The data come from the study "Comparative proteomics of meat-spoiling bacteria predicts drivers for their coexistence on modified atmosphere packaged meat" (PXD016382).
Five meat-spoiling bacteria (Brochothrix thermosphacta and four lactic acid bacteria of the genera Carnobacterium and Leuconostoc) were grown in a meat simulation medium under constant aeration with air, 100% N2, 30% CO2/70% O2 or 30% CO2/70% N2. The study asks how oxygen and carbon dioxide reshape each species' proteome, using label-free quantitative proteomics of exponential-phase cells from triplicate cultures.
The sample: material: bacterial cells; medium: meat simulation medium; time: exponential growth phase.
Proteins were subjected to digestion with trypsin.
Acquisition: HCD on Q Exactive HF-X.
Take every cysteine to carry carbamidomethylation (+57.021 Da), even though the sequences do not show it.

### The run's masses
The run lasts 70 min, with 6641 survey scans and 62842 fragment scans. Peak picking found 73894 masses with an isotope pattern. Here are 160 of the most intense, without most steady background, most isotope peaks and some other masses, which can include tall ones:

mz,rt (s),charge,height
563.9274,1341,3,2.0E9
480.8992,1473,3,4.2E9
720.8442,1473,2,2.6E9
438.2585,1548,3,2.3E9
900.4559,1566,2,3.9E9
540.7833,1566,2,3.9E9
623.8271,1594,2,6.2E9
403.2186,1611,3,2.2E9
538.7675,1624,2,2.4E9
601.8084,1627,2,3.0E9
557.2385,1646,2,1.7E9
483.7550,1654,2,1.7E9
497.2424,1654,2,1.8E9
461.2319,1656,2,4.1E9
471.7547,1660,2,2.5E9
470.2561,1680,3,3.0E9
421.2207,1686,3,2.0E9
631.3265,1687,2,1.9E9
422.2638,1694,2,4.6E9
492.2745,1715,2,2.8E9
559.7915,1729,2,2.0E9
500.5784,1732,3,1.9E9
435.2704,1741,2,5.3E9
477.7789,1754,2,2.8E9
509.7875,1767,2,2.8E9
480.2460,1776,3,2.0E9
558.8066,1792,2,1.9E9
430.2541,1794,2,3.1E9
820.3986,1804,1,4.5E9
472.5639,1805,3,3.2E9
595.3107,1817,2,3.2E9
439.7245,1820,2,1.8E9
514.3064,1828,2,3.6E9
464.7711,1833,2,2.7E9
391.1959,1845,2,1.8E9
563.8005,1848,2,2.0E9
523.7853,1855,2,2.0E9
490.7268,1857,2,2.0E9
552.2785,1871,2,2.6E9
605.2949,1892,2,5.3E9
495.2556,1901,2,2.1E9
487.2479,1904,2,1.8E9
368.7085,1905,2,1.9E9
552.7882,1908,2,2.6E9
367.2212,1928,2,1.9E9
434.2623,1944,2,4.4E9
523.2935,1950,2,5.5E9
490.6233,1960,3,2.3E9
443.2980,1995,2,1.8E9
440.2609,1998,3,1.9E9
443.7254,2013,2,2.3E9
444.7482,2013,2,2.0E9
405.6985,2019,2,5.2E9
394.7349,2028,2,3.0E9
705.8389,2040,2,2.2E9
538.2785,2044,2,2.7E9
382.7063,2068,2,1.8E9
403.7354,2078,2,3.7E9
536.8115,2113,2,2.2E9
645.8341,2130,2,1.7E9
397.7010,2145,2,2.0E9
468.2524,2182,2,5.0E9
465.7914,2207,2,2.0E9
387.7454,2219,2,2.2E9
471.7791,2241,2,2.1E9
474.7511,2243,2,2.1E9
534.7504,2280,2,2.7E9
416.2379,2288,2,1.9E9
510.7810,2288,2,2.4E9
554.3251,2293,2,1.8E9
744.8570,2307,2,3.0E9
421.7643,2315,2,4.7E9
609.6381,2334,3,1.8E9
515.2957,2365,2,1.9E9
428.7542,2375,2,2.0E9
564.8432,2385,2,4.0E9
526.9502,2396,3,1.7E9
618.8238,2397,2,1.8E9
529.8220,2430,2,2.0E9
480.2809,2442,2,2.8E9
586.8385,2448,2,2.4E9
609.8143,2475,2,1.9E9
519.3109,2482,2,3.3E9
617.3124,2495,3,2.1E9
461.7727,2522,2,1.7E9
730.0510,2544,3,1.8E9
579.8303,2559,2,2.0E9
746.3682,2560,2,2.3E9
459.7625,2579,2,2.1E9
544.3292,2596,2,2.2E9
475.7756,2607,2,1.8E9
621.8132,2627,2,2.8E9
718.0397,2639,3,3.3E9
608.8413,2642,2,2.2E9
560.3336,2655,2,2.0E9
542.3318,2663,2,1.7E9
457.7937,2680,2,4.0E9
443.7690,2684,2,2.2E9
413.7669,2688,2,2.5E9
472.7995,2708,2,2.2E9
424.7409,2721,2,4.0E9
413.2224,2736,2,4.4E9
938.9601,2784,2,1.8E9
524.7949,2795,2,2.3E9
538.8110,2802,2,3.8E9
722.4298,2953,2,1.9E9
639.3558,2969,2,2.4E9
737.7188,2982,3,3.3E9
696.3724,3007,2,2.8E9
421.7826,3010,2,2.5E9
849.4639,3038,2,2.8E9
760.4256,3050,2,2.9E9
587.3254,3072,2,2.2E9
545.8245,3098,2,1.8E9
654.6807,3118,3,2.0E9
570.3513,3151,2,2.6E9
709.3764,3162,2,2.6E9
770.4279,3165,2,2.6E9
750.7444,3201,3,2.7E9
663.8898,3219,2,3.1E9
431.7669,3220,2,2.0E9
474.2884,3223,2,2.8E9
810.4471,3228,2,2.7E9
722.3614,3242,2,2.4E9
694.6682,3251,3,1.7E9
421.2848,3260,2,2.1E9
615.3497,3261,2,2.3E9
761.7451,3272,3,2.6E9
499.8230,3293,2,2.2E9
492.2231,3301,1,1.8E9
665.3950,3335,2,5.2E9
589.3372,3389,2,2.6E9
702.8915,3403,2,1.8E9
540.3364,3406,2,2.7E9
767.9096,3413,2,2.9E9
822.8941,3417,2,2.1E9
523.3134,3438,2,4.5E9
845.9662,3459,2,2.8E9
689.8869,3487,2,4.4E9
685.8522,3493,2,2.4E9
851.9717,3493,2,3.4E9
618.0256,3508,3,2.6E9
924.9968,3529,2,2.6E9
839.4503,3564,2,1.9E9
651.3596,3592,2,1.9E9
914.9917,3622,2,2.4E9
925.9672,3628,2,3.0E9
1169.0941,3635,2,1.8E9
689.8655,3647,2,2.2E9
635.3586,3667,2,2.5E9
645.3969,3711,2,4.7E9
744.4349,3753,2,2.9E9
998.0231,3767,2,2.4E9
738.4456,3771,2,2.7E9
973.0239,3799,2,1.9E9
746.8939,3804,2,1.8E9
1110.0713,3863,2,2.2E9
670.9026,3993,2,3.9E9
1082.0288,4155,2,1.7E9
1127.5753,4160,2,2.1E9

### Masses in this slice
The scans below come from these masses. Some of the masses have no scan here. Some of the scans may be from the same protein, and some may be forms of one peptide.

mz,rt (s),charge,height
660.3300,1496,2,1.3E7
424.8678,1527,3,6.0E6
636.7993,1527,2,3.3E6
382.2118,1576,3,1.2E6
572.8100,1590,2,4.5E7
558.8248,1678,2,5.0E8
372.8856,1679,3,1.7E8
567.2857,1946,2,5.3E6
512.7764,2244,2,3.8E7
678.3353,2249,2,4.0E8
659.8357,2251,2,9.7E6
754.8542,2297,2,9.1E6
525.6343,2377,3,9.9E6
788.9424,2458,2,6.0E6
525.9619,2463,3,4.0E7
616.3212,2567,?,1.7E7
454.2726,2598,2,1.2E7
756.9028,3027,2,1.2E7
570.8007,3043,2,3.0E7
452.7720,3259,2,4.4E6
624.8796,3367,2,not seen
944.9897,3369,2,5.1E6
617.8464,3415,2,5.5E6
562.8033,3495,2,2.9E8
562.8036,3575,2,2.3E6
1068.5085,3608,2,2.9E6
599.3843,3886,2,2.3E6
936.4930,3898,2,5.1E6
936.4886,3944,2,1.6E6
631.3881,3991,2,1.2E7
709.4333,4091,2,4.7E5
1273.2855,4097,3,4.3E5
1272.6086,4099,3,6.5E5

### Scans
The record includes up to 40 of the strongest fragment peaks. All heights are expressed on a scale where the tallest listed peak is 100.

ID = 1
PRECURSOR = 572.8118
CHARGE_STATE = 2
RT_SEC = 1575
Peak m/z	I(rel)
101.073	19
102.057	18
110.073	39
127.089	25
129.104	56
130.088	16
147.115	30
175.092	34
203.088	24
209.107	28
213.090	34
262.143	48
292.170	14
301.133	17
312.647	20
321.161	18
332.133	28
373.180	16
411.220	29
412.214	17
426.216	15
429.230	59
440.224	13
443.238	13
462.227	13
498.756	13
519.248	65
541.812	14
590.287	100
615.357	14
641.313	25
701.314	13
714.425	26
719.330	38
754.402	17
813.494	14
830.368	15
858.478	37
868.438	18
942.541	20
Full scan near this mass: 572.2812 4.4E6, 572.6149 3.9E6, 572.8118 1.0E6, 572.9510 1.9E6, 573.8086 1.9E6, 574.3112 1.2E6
Top candidate: AMEVVEKNPK (99%)
Assigned peaks: 129.104 (y1-18); 175.092 (a2); 147.115 (y1); 332.133 (b3); 714.425 (y6); 203.088 (b2); 942.541 (y8); 102.057 (imm(E)); 130.088 (y1-17); 615.357 (y5); 813.494 (y7)

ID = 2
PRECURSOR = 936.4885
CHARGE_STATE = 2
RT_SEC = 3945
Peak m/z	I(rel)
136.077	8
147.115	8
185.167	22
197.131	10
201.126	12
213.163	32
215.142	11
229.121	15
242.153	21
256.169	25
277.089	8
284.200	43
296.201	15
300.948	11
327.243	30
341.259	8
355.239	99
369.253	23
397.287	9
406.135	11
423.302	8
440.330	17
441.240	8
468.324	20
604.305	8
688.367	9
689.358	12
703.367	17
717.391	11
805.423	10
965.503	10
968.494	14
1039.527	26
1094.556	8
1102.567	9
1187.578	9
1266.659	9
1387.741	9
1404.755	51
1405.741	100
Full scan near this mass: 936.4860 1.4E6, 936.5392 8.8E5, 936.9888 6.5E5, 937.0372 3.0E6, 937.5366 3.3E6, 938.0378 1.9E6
Top candidate: LTVYENIAYAMEVVEK (90%)
Assigned peaks: 1039.527 (y9); 296.201 (b3-18); 968.494 (y8); 215.142 (b2); 197.131 (b2-18); 805.423 (y7); 1266.659 (y11); 136.077 (imm(Y)); 147.115 (y1)

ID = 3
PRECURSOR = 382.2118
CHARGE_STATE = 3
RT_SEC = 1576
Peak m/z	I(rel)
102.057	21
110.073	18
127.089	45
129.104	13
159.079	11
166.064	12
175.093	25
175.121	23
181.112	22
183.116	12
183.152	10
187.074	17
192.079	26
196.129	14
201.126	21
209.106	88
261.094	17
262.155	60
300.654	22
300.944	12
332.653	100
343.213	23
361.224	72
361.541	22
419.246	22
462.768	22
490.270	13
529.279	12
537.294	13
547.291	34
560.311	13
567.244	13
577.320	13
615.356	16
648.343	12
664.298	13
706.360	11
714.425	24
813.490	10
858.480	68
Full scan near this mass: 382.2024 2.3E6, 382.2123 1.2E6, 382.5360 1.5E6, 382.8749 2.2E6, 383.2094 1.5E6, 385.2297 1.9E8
The same neutral mass as scan 1, at another charge and at about the same time. Shared peaks include that scan's y5, y6 and y7.
Top candidate: AMEVVEKNPK (60%)
Assigned peaks: 175.093 (a2); 714.425 (y6); 462.768 (y8-18(2+)); 615.356 (y5); 537.294 (y9(2+)); 813.490 (y7)

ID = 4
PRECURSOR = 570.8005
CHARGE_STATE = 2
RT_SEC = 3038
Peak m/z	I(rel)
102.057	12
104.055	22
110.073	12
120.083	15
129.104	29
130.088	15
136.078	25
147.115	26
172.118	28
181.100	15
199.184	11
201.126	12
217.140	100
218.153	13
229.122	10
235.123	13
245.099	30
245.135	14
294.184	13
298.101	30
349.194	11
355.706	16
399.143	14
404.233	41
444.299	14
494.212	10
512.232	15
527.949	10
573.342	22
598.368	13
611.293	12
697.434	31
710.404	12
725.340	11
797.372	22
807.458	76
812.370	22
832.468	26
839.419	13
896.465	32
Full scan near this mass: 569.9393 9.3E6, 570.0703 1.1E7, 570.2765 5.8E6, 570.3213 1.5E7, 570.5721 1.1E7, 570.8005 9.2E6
Top candidate: MIEM[+15.9949]LNVFK (90%)
Assigned peaks: 217.140 (a2); 896.465 (y7); 147.115 (y1); 104.055 (imm(M)); 120.083 (imm(F)); 130.088 (y1-17); 245.135 (b2); 294.184 (y2)

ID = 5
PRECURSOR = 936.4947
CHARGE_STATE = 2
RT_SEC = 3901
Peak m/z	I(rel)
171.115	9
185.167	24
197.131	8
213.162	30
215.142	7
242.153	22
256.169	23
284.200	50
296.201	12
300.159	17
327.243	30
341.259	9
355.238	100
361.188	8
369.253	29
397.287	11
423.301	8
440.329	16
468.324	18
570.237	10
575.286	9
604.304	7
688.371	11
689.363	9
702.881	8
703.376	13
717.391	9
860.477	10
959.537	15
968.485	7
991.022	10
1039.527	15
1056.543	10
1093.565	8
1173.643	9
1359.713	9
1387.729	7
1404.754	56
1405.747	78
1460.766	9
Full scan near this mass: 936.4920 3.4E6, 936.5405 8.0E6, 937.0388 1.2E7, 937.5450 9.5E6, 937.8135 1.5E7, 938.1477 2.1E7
The same precursor as scan 2. Recurring here: that scan's b2, y8 and y9.
Top candidate: LTVYENIAYAMEVVEK (60%)
Assigned peaks: 1039.527 (y9); 296.201 (b3-18); 197.131 (b2-18); 215.142 (b2); 968.485 (y8)

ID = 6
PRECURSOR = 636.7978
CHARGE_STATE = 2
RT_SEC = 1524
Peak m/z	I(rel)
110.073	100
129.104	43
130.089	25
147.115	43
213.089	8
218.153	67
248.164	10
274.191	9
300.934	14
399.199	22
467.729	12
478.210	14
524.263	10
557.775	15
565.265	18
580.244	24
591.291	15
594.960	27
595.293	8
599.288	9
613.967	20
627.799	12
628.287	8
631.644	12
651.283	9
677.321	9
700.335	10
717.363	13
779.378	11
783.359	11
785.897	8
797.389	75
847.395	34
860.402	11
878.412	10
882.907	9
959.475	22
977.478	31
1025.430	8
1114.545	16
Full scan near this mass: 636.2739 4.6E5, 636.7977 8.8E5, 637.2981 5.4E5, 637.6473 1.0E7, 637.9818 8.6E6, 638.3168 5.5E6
Top candidate: MMYREENATK (60%)
Assigned peaks: 147.115 (y1); 130.089 (y1-17); 248.164 (y2); 628.287 (precursor-17(2+)); 1025.430 (b8)

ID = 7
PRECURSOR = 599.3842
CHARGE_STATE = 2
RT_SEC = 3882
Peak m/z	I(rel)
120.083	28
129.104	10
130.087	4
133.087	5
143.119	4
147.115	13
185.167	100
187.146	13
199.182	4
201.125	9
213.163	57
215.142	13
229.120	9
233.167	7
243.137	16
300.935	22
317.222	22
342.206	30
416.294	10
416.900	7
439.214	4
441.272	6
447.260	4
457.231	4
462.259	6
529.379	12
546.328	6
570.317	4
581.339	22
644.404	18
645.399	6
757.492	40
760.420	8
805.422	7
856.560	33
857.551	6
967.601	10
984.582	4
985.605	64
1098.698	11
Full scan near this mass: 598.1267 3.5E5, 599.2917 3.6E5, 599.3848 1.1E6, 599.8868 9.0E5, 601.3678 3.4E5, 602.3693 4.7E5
Top candidate: VLEVLDLVGLK (99%)
Assigned peaks: 185.167 (a2); 985.605 (y9); 213.163 (b2); 757.492 (y7); 856.560 (y8); 342.206 (b3); 317.222 (y3); 644.404 (y6); 243.137 (internal-LE); 215.142 (internal-LE-28); 147.115 (y1); 529.379 (y5); 1098.698 (y10); 416.294 (y4); 967.601 (y9-18); 129.104 (y1-18); 201.125 (internal-EV-28); 229.120 (internal-EV); 441.272 (b4); 130.087 (y1-17)

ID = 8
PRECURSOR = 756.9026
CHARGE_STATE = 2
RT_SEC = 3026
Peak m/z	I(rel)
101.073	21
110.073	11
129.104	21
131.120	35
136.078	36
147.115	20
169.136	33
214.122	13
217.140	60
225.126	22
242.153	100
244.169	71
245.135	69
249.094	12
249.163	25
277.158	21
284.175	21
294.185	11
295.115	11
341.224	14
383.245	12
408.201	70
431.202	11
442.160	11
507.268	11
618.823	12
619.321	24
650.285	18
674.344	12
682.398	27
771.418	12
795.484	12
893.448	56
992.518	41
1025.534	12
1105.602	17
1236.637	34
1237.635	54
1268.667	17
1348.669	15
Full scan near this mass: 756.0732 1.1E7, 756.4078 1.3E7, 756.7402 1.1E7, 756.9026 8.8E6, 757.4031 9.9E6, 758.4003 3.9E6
Top candidate: IMYLVGSNEYVPK (99%)
Assigned peaks: 244.169 (y2); 408.201 (b3); 245.135 (b2); 217.140 (a2); 893.448 (y8); 992.518 (y9); 136.078 (imm(Y)); 249.163 (internal-YL-28); 129.104 (y1-18); 277.158 (internal-YL); 147.115 (y1); 1268.667 (y11); 1105.602 (y10); 1348.669 (b12-18); 295.115 (internal-MY); 507.268 (internal-MYLV)
Looks chimeric with: LQVTVM[+15.9949]TIQPNDDIGLEVHK, charge 3, m/z 756.07; its peaks: 242.153 (b2); 284.175 (y2); 341.224 (b3); 383.245 (y3); 682.398 (y6); 795.484 (y7); 1025.534 (y9); 1236.637 (y11)

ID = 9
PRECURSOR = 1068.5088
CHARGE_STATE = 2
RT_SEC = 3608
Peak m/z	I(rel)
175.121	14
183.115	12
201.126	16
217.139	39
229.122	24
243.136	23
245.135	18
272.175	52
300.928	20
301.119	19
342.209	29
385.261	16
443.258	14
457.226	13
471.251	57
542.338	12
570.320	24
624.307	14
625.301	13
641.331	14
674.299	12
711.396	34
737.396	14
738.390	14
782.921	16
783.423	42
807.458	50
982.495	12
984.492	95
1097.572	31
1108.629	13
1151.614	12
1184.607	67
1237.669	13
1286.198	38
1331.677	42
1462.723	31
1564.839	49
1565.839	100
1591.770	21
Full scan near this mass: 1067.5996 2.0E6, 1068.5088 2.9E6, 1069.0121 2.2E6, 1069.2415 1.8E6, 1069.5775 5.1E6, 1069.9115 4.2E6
Top candidate: MINGEEMFSIGTDYYLPR (99%)
Assigned peaks: 984.492 (y8); 1184.607 (y10); 272.175 (y2); 1331.677 (y11); 217.139 (a2); 711.396 (y5); 1097.572 (y9); 1462.723 (y12); 1591.770 (y13); 301.119 (internal-NGE); 245.135 (b2); 385.261 (y3); 175.121 (y1)

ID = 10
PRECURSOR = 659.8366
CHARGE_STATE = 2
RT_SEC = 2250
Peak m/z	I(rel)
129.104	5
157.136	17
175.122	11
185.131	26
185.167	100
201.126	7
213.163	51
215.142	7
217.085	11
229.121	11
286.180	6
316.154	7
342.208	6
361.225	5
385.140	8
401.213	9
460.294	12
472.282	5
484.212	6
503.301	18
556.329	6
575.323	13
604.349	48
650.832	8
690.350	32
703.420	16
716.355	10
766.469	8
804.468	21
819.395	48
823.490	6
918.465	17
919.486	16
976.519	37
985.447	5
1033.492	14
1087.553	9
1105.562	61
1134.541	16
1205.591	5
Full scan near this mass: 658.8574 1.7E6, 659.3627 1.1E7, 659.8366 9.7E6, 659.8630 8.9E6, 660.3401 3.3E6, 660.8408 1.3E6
Top candidate: LATDVEN[+0.9840]DVSVR (99%)
Assigned peaks: 819.395 (y7); 690.350 (y6); 185.131 (b2); 918.465 (y8); 157.136 (a2); 1134.541 (y10); 1033.492 (y9); 575.323 (y5); 460.294 (y4); 175.122 (y1); 401.213 (b4); 650.832 (precursor-18(2+)); 316.154 (internal-TDV); 286.180 (b3); 361.225 (y3); 1205.591 (y11)

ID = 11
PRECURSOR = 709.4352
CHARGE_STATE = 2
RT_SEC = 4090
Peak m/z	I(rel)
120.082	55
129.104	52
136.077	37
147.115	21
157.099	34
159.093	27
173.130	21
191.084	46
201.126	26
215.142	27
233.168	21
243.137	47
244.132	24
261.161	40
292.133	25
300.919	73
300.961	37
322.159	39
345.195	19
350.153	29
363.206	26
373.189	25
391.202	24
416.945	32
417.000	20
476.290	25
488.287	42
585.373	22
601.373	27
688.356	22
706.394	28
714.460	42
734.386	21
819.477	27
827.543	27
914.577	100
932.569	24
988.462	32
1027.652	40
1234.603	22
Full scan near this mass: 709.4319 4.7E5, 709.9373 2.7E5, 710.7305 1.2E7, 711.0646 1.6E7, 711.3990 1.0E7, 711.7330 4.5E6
Top candidate: VGSFISILLNINK (99%)
Assigned peaks: 914.577 (y8); 120.082 (imm(F)); 129.104 (a2); 714.460 (y6); 488.287 (y4); 261.161 (y2); 157.099 (b2); 827.543 (y7); 601.373 (y5); 363.206 (a4); 201.126 (internal-IS); 373.189 (b4-18); 292.133 (internal-GSF); 391.202 (b4); 244.132 (b3); 147.115 (y1); 173.130 (internal-IS-28)

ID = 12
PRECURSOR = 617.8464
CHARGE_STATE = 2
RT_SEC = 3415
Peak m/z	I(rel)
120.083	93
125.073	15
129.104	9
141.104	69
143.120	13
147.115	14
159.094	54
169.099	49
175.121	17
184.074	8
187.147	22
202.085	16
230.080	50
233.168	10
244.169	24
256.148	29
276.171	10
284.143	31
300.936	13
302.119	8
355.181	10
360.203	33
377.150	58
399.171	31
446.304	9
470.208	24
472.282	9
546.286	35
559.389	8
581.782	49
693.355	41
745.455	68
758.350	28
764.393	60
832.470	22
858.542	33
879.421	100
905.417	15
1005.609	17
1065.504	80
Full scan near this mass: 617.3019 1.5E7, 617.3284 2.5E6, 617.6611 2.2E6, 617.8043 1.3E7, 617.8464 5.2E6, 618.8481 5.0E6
Top candidate: NDFIGELSLVK (99%)
Assigned peaks: 120.083 (imm(F)); 745.455 (y7); 377.150 (b3); 230.080 (b2); 858.542 (y8); 1005.609 (y9); 202.085 (a2); 147.115 (y1); 129.104 (y1-18); 446.304 (y4); 559.389 (y5)

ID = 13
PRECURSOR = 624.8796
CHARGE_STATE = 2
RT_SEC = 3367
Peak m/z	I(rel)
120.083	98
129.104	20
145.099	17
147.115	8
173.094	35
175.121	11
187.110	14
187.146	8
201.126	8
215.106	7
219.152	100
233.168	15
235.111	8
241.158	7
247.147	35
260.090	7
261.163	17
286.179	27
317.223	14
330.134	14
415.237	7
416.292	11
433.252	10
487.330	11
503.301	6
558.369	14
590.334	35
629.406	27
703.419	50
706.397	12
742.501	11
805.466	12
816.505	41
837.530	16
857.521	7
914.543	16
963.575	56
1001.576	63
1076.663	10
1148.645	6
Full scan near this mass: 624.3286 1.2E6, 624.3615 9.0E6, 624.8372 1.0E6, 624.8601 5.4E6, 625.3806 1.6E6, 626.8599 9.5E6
Top candidate: TAIFLISNTIR (99%)
Assigned peaks: 120.083 (imm(F)); 963.575 (y8); 703.419 (y6); 816.505 (y7); 173.094 (b2); 590.334 (y5); 286.179 (b3); 145.099 (a2); 261.163 (internal-IF); 233.168 (internal-IF-28); 175.121 (y1); 433.252 (b4); 1076.663 (y9); 201.126 (internal-IS); 415.237 (b4-18); 503.301 (y4)

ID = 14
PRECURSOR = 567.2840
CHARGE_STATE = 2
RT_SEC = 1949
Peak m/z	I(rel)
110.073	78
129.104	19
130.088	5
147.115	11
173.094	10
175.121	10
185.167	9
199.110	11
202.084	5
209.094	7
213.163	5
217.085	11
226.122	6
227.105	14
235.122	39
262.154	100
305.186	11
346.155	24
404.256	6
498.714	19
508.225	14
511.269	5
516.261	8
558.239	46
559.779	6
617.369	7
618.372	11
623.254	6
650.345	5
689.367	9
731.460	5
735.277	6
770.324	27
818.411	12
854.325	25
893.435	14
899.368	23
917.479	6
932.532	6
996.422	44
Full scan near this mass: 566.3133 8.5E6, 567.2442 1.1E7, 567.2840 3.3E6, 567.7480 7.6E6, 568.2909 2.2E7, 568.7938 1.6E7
Top candidate: TDVENDVSVR (80%)
Assigned peaks: 818.411 (y7); 217.085 (b2); 175.121 (y1); 689.367 (y6); 917.479 (y8)

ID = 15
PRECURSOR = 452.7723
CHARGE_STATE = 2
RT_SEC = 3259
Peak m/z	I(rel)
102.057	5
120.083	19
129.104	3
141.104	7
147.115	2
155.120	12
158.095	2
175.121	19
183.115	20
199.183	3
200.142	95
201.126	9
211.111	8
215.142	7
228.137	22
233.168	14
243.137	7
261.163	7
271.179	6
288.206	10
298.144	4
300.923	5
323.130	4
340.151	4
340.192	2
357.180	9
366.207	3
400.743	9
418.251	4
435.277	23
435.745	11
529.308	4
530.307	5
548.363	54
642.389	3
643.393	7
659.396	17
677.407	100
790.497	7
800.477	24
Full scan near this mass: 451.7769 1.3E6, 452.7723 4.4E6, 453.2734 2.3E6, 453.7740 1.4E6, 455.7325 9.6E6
Top candidate: NLELFLR (90%); alternatively NIELFIR (10%)
Mass alone cannot separate the I and L versions.
Assigned peaks, assuming the first: 677.407 (y5); 200.142 (a2); 548.363 (y4); 435.277 (y3); 228.137 (b2); 175.121 (y1); 120.083 (imm(F)); 659.396 (y5-18); 233.168 (internal-LF-28); 288.206 (y2); 357.180 (b3); 211.111 (b2-17); 243.137 (internal-LE); 261.163 (internal-LF); 215.142 (internal-LE-28); 790.497 (y6); 271.179 (y2-17); 102.057 (imm(E)); 418.251 (y3-17); 340.151 (b3-17); 158.095 (y1-17)

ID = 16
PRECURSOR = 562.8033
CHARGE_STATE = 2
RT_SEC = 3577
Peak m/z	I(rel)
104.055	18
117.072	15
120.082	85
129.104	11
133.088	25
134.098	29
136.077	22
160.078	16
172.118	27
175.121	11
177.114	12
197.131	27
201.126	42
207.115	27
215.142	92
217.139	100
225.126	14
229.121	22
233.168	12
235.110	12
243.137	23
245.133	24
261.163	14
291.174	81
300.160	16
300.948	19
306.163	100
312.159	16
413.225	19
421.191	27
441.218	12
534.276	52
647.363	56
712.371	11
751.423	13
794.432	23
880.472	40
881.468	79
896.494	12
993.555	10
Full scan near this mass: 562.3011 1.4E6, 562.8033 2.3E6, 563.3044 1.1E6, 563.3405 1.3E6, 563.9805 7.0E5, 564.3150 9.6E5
Top candidate: ELSFLLDMR with an M+1 precursor (90%)
Assigned peaks: 306.163 (y2); 215.142 (a2); 120.082 (imm(F)); 881.468 (y7); 647.363 (y5); 534.276 (y4); 201.126 (internal-LS); 421.191 (y3); 207.115 (internal-SF-28); 243.137 (b2); 794.432 (y6); 229.121 (internal-LD); 104.055 (imm(M)); 312.159 (b3-18); 261.163 (internal-FL); 225.126 (b2-18); 235.110 (internal-SF); 233.168 (internal-FL-28); 175.121 (y1)

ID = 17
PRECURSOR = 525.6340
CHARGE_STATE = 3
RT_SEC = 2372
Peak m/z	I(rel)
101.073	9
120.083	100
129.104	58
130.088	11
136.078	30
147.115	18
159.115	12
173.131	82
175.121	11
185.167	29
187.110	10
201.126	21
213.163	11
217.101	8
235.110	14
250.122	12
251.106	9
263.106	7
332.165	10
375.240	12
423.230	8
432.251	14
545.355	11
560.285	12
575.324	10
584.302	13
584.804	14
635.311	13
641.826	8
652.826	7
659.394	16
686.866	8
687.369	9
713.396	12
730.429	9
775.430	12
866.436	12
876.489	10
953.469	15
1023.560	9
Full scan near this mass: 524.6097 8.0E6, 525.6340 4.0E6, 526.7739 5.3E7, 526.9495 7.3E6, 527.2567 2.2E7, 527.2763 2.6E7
Top candidate: KYPNGITAANGLTVR (90%)
Assigned peaks: 136.078 (imm(Y)); 659.394 (y6); 375.240 (y3); 560.285 (b5); 713.396 (y7-17); 175.121 (y1); 730.429 (y7); 423.230 (b8(2+))

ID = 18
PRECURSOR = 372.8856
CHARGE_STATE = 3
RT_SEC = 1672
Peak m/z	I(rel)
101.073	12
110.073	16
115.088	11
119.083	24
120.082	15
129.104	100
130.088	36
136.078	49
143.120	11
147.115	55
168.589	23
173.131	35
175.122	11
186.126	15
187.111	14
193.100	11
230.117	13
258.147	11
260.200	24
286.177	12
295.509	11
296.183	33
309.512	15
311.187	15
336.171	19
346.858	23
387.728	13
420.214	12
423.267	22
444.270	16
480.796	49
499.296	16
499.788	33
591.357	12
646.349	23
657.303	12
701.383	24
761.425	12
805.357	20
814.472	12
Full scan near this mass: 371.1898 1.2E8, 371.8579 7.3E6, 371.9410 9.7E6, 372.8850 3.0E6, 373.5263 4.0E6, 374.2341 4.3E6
Top candidate: TQLKEELQK (99%)
Assigned peaks: 129.104 (y1-18); 147.115 (y1); 130.088 (y1-17); 499.788 (y8-17(2+)); 646.349 (y5); 499.296 (y4-18); 444.270 (y7(2+)); 387.728 (y6(2+)); 230.117 (b2); 101.073 (imm(Q)); 258.147 (y2-17)

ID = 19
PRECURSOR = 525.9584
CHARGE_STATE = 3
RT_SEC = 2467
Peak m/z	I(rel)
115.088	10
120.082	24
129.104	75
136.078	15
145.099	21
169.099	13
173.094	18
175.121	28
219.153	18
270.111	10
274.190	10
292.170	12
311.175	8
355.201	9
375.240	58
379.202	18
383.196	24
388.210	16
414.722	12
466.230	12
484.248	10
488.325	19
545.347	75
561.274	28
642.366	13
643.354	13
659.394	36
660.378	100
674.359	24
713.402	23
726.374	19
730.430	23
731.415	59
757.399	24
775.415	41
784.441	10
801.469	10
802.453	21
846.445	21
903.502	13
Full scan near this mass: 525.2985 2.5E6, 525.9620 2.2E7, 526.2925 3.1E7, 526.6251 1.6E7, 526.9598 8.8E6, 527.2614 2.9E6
Against scan 17, this peptide measures about 0.97 Da heavier. Recurring here: that scan's y1, y3, y6 and y7.
Top candidate: KYPN[+0.9840]GITAANGLTVR (95%)
Assigned peaks: 545.347 (y5); 375.240 (y3); 775.415 (b7); 659.394 (y6); 561.274 (b5); 175.121 (y1); 674.359 (b6); 383.196 (internal-PN[+0.9840]GI); 757.399 (b7-18); 713.402 (y7-17); 730.430 (y7); 145.099 (internal-TA-28); 846.445 (b8); 488.325 (y4); 379.202 (b7-18(2+)); 173.094 (internal-TA); 388.210 (b7(2+)); 136.078 (imm(Y)); 642.366 (y6-17); 414.722 (b8-18(2+)); 292.170 (b2); 274.190 (y2); 801.469 (y8); 270.111 (internal-PN[+0.9840]G); 784.441 (y8-17); 484.248 (internal-PN[+0.9840]GIT)

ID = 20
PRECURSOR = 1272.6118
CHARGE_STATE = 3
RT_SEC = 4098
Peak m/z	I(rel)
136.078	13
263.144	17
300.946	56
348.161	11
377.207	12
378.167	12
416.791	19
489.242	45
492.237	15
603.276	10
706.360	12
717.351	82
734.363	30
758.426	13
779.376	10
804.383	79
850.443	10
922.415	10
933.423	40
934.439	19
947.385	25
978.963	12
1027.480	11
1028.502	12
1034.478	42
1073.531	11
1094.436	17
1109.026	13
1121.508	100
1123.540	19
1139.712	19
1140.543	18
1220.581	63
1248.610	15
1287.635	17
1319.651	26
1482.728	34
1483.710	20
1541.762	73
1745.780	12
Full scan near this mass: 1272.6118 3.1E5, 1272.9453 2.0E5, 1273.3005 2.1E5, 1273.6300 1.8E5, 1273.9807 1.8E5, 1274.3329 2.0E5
Top candidate: VVGSYGSEFTLFGGDDNPLYDVYVVSTESPQDTEK with an M+1 precursor (85%)
Assigned peaks: 1121.508 (y10); 717.351 (y6); 804.383 (y7); 1220.581 (y11); 489.242 (internal-PLYD); 1034.478 (y9); 933.423 (y8); 1482.728 (y13); 1319.651 (y12); 263.144 (internal-VY); 1287.635 (b12); 492.237 (y4); 136.078 (imm(Y)); 378.167 (internal-EFT); 377.207 (y3); 1745.780 (b17); 1027.480 (b10); 779.376 (b8); 603.276 (y5-17)

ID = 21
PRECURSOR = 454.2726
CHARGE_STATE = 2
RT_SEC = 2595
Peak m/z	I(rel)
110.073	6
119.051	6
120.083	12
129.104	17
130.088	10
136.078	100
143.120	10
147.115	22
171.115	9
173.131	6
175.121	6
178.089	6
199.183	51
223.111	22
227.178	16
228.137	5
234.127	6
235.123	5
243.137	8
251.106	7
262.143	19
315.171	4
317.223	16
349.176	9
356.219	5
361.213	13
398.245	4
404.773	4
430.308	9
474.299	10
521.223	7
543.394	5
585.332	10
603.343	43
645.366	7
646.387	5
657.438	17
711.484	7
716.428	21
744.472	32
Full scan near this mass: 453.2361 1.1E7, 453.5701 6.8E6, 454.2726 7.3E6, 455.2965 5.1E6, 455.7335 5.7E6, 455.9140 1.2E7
Top candidate: YSNLIGIK (99%)
Assigned peaks: 136.078 (imm(Y)); 199.183 (internal-LI-28); 744.472 (y7); 147.115 (y1); 223.111 (a2); 657.438 (y6); 129.104 (y1-18); 317.223 (y3); 227.178 (internal-LI); 130.088 (y1-17); 143.120 (internal-IG-28); 430.308 (y4); 171.115 (internal-IG); 251.106 (b2); 543.394 (y5); 228.137 (internal-NL); 315.171 (internal-SNL); 398.245 (internal-NLIG)

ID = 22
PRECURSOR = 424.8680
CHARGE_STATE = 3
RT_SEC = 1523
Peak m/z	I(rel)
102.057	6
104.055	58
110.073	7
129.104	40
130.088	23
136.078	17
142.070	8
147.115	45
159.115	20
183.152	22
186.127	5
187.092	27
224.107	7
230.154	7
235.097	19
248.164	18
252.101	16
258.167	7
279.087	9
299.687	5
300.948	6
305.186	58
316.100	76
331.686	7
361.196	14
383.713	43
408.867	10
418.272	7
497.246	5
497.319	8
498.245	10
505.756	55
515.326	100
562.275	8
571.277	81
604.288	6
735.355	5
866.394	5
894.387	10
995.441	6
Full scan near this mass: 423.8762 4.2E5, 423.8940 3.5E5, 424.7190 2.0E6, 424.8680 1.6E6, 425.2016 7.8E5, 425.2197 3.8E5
Top candidate: MMYREENATK (99%)
Assigned peaks: 571.277 (y9(2+)); 104.055 (imm(M)); 505.756 (y8(2+)); 147.115 (y1); 129.104 (y1-18); 130.088 (y1-17); 235.097 (a2); 248.164 (y2); 136.078 (imm(Y)); 562.275 (y9-18(2+)); 230.154 (y2-18); 102.057 (imm(E)); 497.246 (y8-17(2+))

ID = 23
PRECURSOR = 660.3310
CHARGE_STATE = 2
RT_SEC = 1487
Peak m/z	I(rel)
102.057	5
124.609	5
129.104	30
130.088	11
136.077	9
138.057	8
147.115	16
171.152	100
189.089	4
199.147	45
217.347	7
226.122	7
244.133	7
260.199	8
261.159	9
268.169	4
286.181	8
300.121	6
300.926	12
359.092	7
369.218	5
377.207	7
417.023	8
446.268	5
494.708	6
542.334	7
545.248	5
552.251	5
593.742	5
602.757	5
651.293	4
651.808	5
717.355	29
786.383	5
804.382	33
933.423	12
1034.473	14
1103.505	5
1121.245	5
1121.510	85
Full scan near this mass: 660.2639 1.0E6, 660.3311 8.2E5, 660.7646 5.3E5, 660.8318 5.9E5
Top candidate: VVSTESPQDTEK (99%)
Assigned peaks: 171.152 (a2); 1121.510 (y10); 199.147 (b2); 804.382 (y7); 129.104 (y1-18); 717.355 (y6); 147.115 (y1); 1034.473 (y9); 933.423 (y8); 130.088 (y1-17); 286.181 (b3); 377.207 (y3); 226.122 (internal-PQ); 651.808 (precursor-17(2+)); 552.251 (y10-18(2+)); 1103.505 (y10-18); 369.218 (b4-18); 102.057 (imm(E)); 786.383 (y7-18); 189.089 (internal-ST); 268.169 (b3-18)

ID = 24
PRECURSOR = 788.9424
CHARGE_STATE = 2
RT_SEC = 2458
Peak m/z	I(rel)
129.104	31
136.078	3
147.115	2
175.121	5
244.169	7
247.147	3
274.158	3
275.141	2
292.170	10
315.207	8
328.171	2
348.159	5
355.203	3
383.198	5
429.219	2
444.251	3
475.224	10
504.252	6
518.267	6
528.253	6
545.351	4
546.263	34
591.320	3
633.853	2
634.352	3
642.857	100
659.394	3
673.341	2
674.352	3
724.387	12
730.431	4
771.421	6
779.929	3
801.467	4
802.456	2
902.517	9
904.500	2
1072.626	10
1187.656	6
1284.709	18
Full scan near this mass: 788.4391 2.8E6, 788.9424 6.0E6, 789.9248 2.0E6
Top candidate: KYPN[+0.9840]GITAANGLTVR with an M+1 precursor (90%)
Assigned peaks: 642.857 (y13(2+)); 1284.709 (y13); 724.387 (y14(2+)); 1072.626 (y11); 292.170 (b2); 902.517 (y9); 504.252 (b4); 1187.656 (y12); 383.198 (internal-PN[+0.9840]GI); 175.121 (y1); 545.351 (y5); 801.467 (y8); 730.431 (y7); 634.352 (y13-18(2+) 13C); 779.929 (precursor-17(2+)); 136.078 (imm(Y)); 659.394 (y6); 274.158 (b2-18); 275.141 (b2-17); 633.853 (y13-18(2+))

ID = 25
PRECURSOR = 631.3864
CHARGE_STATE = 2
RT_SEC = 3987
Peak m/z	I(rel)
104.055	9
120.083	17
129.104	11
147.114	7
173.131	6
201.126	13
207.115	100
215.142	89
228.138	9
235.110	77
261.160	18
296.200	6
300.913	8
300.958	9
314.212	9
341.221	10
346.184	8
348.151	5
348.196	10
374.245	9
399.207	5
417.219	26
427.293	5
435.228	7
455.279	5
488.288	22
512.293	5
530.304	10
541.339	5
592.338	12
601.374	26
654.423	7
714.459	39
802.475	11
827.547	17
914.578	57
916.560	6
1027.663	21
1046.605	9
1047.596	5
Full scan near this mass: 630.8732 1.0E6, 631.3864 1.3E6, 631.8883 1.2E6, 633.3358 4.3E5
Relative to scan 11, this peptide measures about 156.10 Da lighter. Shared peaks include that scan's y1, y2, y4, y5, y6, y7 and y8. Shifted by that mass: scan 11's b4 to 235.110 (b2 here).
Top candidate: SFISILLNINK (99%)
Assigned peaks: 207.115 (a2); 235.110 (b2); 914.578 (y8); 714.459 (y6); 417.219 (b4-18); 601.374 (y5); 488.288 (y4); 1027.663 (y9); 261.160 (y2); 120.083 (imm(F)); 827.547 (y7); 201.126 (internal-IS); 129.104 (y1-18); 530.304 (b5-18); 341.221 (internal-LLN); 348.196 (b3); 228.138 (internal-LN); 374.245 (y3); 314.212 (internal-ISI); 147.114 (y1); 435.228 (b4); 173.131 (internal-IS-28); 296.200 (internal-ISI-18); 427.293 (internal-ISIL)

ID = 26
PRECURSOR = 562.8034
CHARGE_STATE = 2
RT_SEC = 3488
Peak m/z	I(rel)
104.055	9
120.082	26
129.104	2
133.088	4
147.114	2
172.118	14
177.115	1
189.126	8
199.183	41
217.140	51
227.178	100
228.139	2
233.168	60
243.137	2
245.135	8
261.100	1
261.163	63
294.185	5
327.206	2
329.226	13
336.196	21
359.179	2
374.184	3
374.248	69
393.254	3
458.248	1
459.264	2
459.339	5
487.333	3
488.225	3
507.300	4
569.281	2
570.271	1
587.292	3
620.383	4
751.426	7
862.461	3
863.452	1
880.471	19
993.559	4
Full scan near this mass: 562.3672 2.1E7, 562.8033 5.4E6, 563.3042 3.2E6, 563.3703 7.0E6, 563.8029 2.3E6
Against scan 4, this peptide measures about 15.99 Da lighter. The peaks in common include that scan's b2, y1 and y2. Moved by the same mass: that scan's y7 to 880.471.
Top candidate: MIEMLNVFK (99%)
Assigned peaks: 217.140 (a2); 120.082 (imm(F)); 880.471 (y7); 104.055 (imm(M)); 245.135 (b2); 751.426 (y6); 294.185 (y2); 507.300 (y4); 620.383 (y5); 993.559 (y8); 488.225 (internal-EMLN); 862.461 (y7-18); 393.254 (y3); 147.114 (y1); 129.104 (y1-18); 359.179 (internal-MLN); 327.206 (internal-LNV); 458.248 (internal-MLNV)

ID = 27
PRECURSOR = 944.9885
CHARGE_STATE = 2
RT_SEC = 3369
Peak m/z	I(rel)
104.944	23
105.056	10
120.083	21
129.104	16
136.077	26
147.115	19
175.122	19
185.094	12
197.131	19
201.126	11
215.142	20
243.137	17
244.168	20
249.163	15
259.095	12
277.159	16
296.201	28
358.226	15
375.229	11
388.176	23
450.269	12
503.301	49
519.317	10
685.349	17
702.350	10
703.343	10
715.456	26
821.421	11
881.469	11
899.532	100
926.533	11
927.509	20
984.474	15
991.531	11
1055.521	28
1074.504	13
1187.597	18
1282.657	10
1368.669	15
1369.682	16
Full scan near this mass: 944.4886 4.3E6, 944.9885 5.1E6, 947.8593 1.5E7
Top candidate: LTVYENIAYAM[+15.9949]EVVEK with an M+1 precursor (90%)
Assigned peaks: 296.201 (b3-18); 1055.521 (y9); 136.077 (imm(Y)); 215.142 (b2); 147.115 (y1); 197.131 (b2-18); 129.104 (y1-18); 984.474 (y8); 375.229 (y3); 821.421 (y7); 1282.657 (y11); 703.343 (b6-17); 702.350 (b6-18)

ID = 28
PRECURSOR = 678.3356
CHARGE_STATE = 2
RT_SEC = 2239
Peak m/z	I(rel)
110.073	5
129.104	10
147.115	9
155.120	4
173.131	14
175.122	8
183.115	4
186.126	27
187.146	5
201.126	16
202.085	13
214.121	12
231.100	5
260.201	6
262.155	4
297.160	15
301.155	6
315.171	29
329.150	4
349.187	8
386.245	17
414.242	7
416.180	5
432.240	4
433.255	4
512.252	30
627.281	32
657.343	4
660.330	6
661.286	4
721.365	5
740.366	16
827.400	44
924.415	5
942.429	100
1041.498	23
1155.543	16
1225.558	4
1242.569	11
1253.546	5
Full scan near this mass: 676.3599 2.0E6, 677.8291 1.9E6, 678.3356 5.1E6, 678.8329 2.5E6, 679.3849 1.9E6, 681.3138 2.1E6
Top candidate: LSNVDSIDYSSR (99%)
Assigned peaks: 942.429 (y8); 827.400 (y7); 627.281 (y5); 512.252 (y4); 315.171 (b3); 186.126 (internal-NV-28); 1041.498 (y9); 386.245 (a4); 1155.543 (y10); 740.366 (y6); 201.126 (b2); 297.160 (b3-18); 173.131 (a2); 202.085 (internal-SN); 214.121 (internal-NV); 1242.569 (y11); 175.122 (y1); 349.187 (y3); 414.242 (b4); 301.155 (internal-SNV); 924.415 (y8-18); 416.180 (internal-SNVD); 329.150 (internal-NVD); 262.155 (y2); 183.115 (b2-18); 1225.558 (y11-17)

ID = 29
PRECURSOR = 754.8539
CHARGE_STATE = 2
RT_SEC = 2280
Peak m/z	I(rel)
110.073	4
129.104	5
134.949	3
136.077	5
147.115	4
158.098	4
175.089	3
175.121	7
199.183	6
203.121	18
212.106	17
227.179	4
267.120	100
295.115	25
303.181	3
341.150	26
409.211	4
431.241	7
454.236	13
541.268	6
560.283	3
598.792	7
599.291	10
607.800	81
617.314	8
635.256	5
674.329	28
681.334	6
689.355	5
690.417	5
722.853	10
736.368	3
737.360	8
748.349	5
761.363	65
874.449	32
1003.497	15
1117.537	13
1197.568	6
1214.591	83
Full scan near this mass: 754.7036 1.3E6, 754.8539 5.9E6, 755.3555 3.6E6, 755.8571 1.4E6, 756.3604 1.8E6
Top candidate: M[+15.9949]FPNELSGGEQQR (99%)
Assigned peaks: 267.120 (a2); 1214.591 (y11); 607.800 (y11(2+)); 761.363 (y7); 874.449 (y8); 674.329 (y6); 341.150 (internal-PNE); 295.115 (b2); 212.106 (internal-PN); 1003.497 (y9); 454.236 (internal-PNEL); 1117.537 (y10); 599.291 (y5-18); 722.853 (precursor-64(2+)); 175.121 (y1); 431.241 (y3); 598.792 (y11-18(2+)); 681.334 (y12(2+)); 1197.568 (y11-17); 541.268 (internal-PNELS); 635.256 (b5); 748.349 (b6); 303.181 (y2); 560.283 (y4)

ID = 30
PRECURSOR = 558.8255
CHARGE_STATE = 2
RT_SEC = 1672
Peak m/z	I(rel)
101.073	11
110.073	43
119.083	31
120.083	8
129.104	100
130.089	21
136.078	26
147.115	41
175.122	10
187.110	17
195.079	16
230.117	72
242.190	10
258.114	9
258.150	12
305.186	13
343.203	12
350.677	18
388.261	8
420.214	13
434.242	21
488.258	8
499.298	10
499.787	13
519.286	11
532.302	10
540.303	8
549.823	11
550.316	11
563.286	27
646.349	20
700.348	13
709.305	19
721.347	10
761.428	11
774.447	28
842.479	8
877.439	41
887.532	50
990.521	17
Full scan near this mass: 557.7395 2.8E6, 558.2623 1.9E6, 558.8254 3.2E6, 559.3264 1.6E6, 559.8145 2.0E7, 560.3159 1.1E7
The same neutral mass as scan 18, at another charge and at about the same time. Recurring here: that scan's b2, y1 and y5.
Top candidate: TQLKEELQK (99%)
Assigned peaks: 129.104 (y1-18); 230.117 (b2); 887.532 (y7); 147.115 (y1); 774.447 (y6); 130.089 (y1-17); 646.349 (y5); 499.787 (y8-17(2+)); 258.150 (y2-17); 343.203 (b3); 549.823 (precursor-18(2+)); 101.073 (imm(Q)); 550.316 (precursor-17(2+)); 499.298 (y4-18); 842.479 (b7); 388.261 (y3)

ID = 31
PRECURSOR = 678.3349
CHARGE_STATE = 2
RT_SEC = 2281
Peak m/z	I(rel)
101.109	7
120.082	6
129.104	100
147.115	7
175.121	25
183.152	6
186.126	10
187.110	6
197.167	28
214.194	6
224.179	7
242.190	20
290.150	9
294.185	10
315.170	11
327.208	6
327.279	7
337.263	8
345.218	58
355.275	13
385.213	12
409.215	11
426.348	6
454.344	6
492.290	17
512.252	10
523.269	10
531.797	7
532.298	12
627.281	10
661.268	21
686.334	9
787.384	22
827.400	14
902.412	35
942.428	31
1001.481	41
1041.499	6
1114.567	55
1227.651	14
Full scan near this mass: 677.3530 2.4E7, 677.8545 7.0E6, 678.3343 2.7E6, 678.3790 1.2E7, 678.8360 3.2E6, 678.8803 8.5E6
The same precursor as scan 28. The peaks in common include that scan's b3, y1, y4, y5, y7, y8 and y9.
Top candidate: LSNVDSIDYSSR (99%)
Assigned peaks: 942.428 (y8); 175.121 (y1); 827.400 (y7); 315.170 (b3); 512.252 (y4); 627.281 (y5); 1041.499 (y9)
Looks chimeric with: KIIVDTYGGYAR, charge 2, m/z 678.38; its peaks: 242.190 (b2); 355.275 (b3); 454.344 (b4); 523.269 (y5); 686.334 (y6); 787.384 (y7); 902.412 (y8); 1001.481 (y9); 1114.567 (y10); 1227.651 (y11)

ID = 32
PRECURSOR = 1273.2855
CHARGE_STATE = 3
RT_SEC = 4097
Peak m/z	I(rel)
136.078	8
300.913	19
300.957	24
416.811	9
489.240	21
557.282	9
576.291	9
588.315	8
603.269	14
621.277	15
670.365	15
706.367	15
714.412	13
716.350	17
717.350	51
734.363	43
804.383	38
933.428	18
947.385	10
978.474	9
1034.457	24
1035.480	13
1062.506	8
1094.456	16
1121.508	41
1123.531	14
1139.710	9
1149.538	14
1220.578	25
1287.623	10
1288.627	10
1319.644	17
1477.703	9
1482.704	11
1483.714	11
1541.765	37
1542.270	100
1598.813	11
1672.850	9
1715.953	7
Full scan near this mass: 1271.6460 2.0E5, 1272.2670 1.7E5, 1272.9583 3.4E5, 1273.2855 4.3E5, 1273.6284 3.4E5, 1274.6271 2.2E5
Top candidate: VVGSYGSEFTLFGGDDNPLYDVYVVSTESPQDTEK with an M+3 precursor (85%)
Assigned peaks: 717.350 (y6); 1121.508 (y10); 804.383 (y7); 1220.578 (y11); 1034.457 (y9); 489.240 (internal-PLYD); 933.428 (y8); 1319.644 (y12); 603.269 (y5-17); 1483.714 (y13 13C); 1482.704 (y13); 1288.627 (b12 13C); 1287.623 (b12); 978.474 (y17-17(2+)); 136.078 (imm(Y))

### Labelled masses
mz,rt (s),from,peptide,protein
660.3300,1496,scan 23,VVSTESPQDTEK,ftsX
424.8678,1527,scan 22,MMYREENATK,ftsE
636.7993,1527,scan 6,MMYREENATK (uncertain),"ftsE, if the peptide is right"
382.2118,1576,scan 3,AMEVVEKNPK (uncertain),"ftsE, if the peptide is right"
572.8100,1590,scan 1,AMEVVEKNPK,ftsE
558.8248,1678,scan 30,TQLKEELQK,ftsX
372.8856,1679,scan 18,TQLKEELQK,ftsX
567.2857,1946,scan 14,TDVENDVSVR (uncertain),"ftsX, if the peptide is right"
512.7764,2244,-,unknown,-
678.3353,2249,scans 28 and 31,LSNVDSIDYSSR,ftsX
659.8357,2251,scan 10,LATDVEN[+0.9840]DVSVR,ftsX
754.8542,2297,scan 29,M[+15.9949]FPNELSGGEQQR,ftsE
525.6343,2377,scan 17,KYPNGITAANGLTVR,ftsE
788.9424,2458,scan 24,KYPN[+0.9840]GITAANGLTVR with an M+1 precursor,ftsE
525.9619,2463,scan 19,KYPN[+0.9840]GITAANGLTVR,ftsE
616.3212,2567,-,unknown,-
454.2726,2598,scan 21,YSNLIGIK,Glycoside hydrolase family 73 protein (A0AAW9K0Z7)
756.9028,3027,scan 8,IMYLVGSNEYVPK,Glycoside hydrolase family 73 protein (A0AAW9K0Z7)
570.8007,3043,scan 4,MIEM[+15.9949]LNVFK,ftsE
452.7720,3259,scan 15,NLELFLR,yeiL
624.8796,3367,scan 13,TAIFLISNTIR,ftsX
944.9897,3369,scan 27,LTVYENIAYAM[+15.9949]EVVEK with an M+1 precursor,ftsE
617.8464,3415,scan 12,NDFIGELSLVK,yeiL
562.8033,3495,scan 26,MIEMLNVFK,ftsE
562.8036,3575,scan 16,ELSFLLDMR with an M+1 precursor,-
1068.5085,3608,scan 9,MINGEEMFSIGTDYYLPR,Glycoside hydrolase family 73 protein (A0AAW9K0Z7)
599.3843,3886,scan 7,VLEVLDLVGLK,ftsE
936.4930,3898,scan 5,LTVYENIAYAMEVVEK (uncertain),"ftsE, if the peptide is right"
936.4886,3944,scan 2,LTVYENIAYAMEVVEK,ftsE
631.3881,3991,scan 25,SFISILLNINK,ftsX
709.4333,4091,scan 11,VGSFISILLNINK,ftsX
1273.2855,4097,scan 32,VVGSYGSEFTLFGGDDNPLYDVYVVSTESPQDTEK with an M+3 precursor,ftsX
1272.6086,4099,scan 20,VVGSYGSEFTLFGGDDNPLYDVYVVSTESPQDTEK with an M+1 precursor,ftsX

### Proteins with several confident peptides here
- Scans 1, 2, 4, 7, 17, 19, 22, 24, 26, 27 and 29: 7 peptides of Cell division ATP-binding protein FtsE (ftsE, A0AAW9JU31). These scans cover residues 1-24, 47-56, 94-112, 118-128 and 133-145 of its 228 residues. Scans 3, 5 and 6 may belong here too.
- Scans 8, 9 and 21: 3 peptides of Glycoside hydrolase family 73 protein (RAK27_02115, A0AAW9K0Z7). These scans cover residues 160-167, 263-280 and 332-344 of its 353 residues.
- Scans 10, 11, 13, 18, 20, 23, 25, 28, 30, 31 and 32: 8 peptides of Cell division protein FtsX (ftsX, A0AAW9JT47). These scans cover residues 38-62, 75-95, 102-136 and 181-191 of its 295 residues. Scan 14 may belong here too.
- Scans 12 and 15: 2 peptides of Transcriptional regulator YeiL (yeiL, A0AAW9JWK4). These scans cover residues 78-88 and 210-216 of its 220 residues.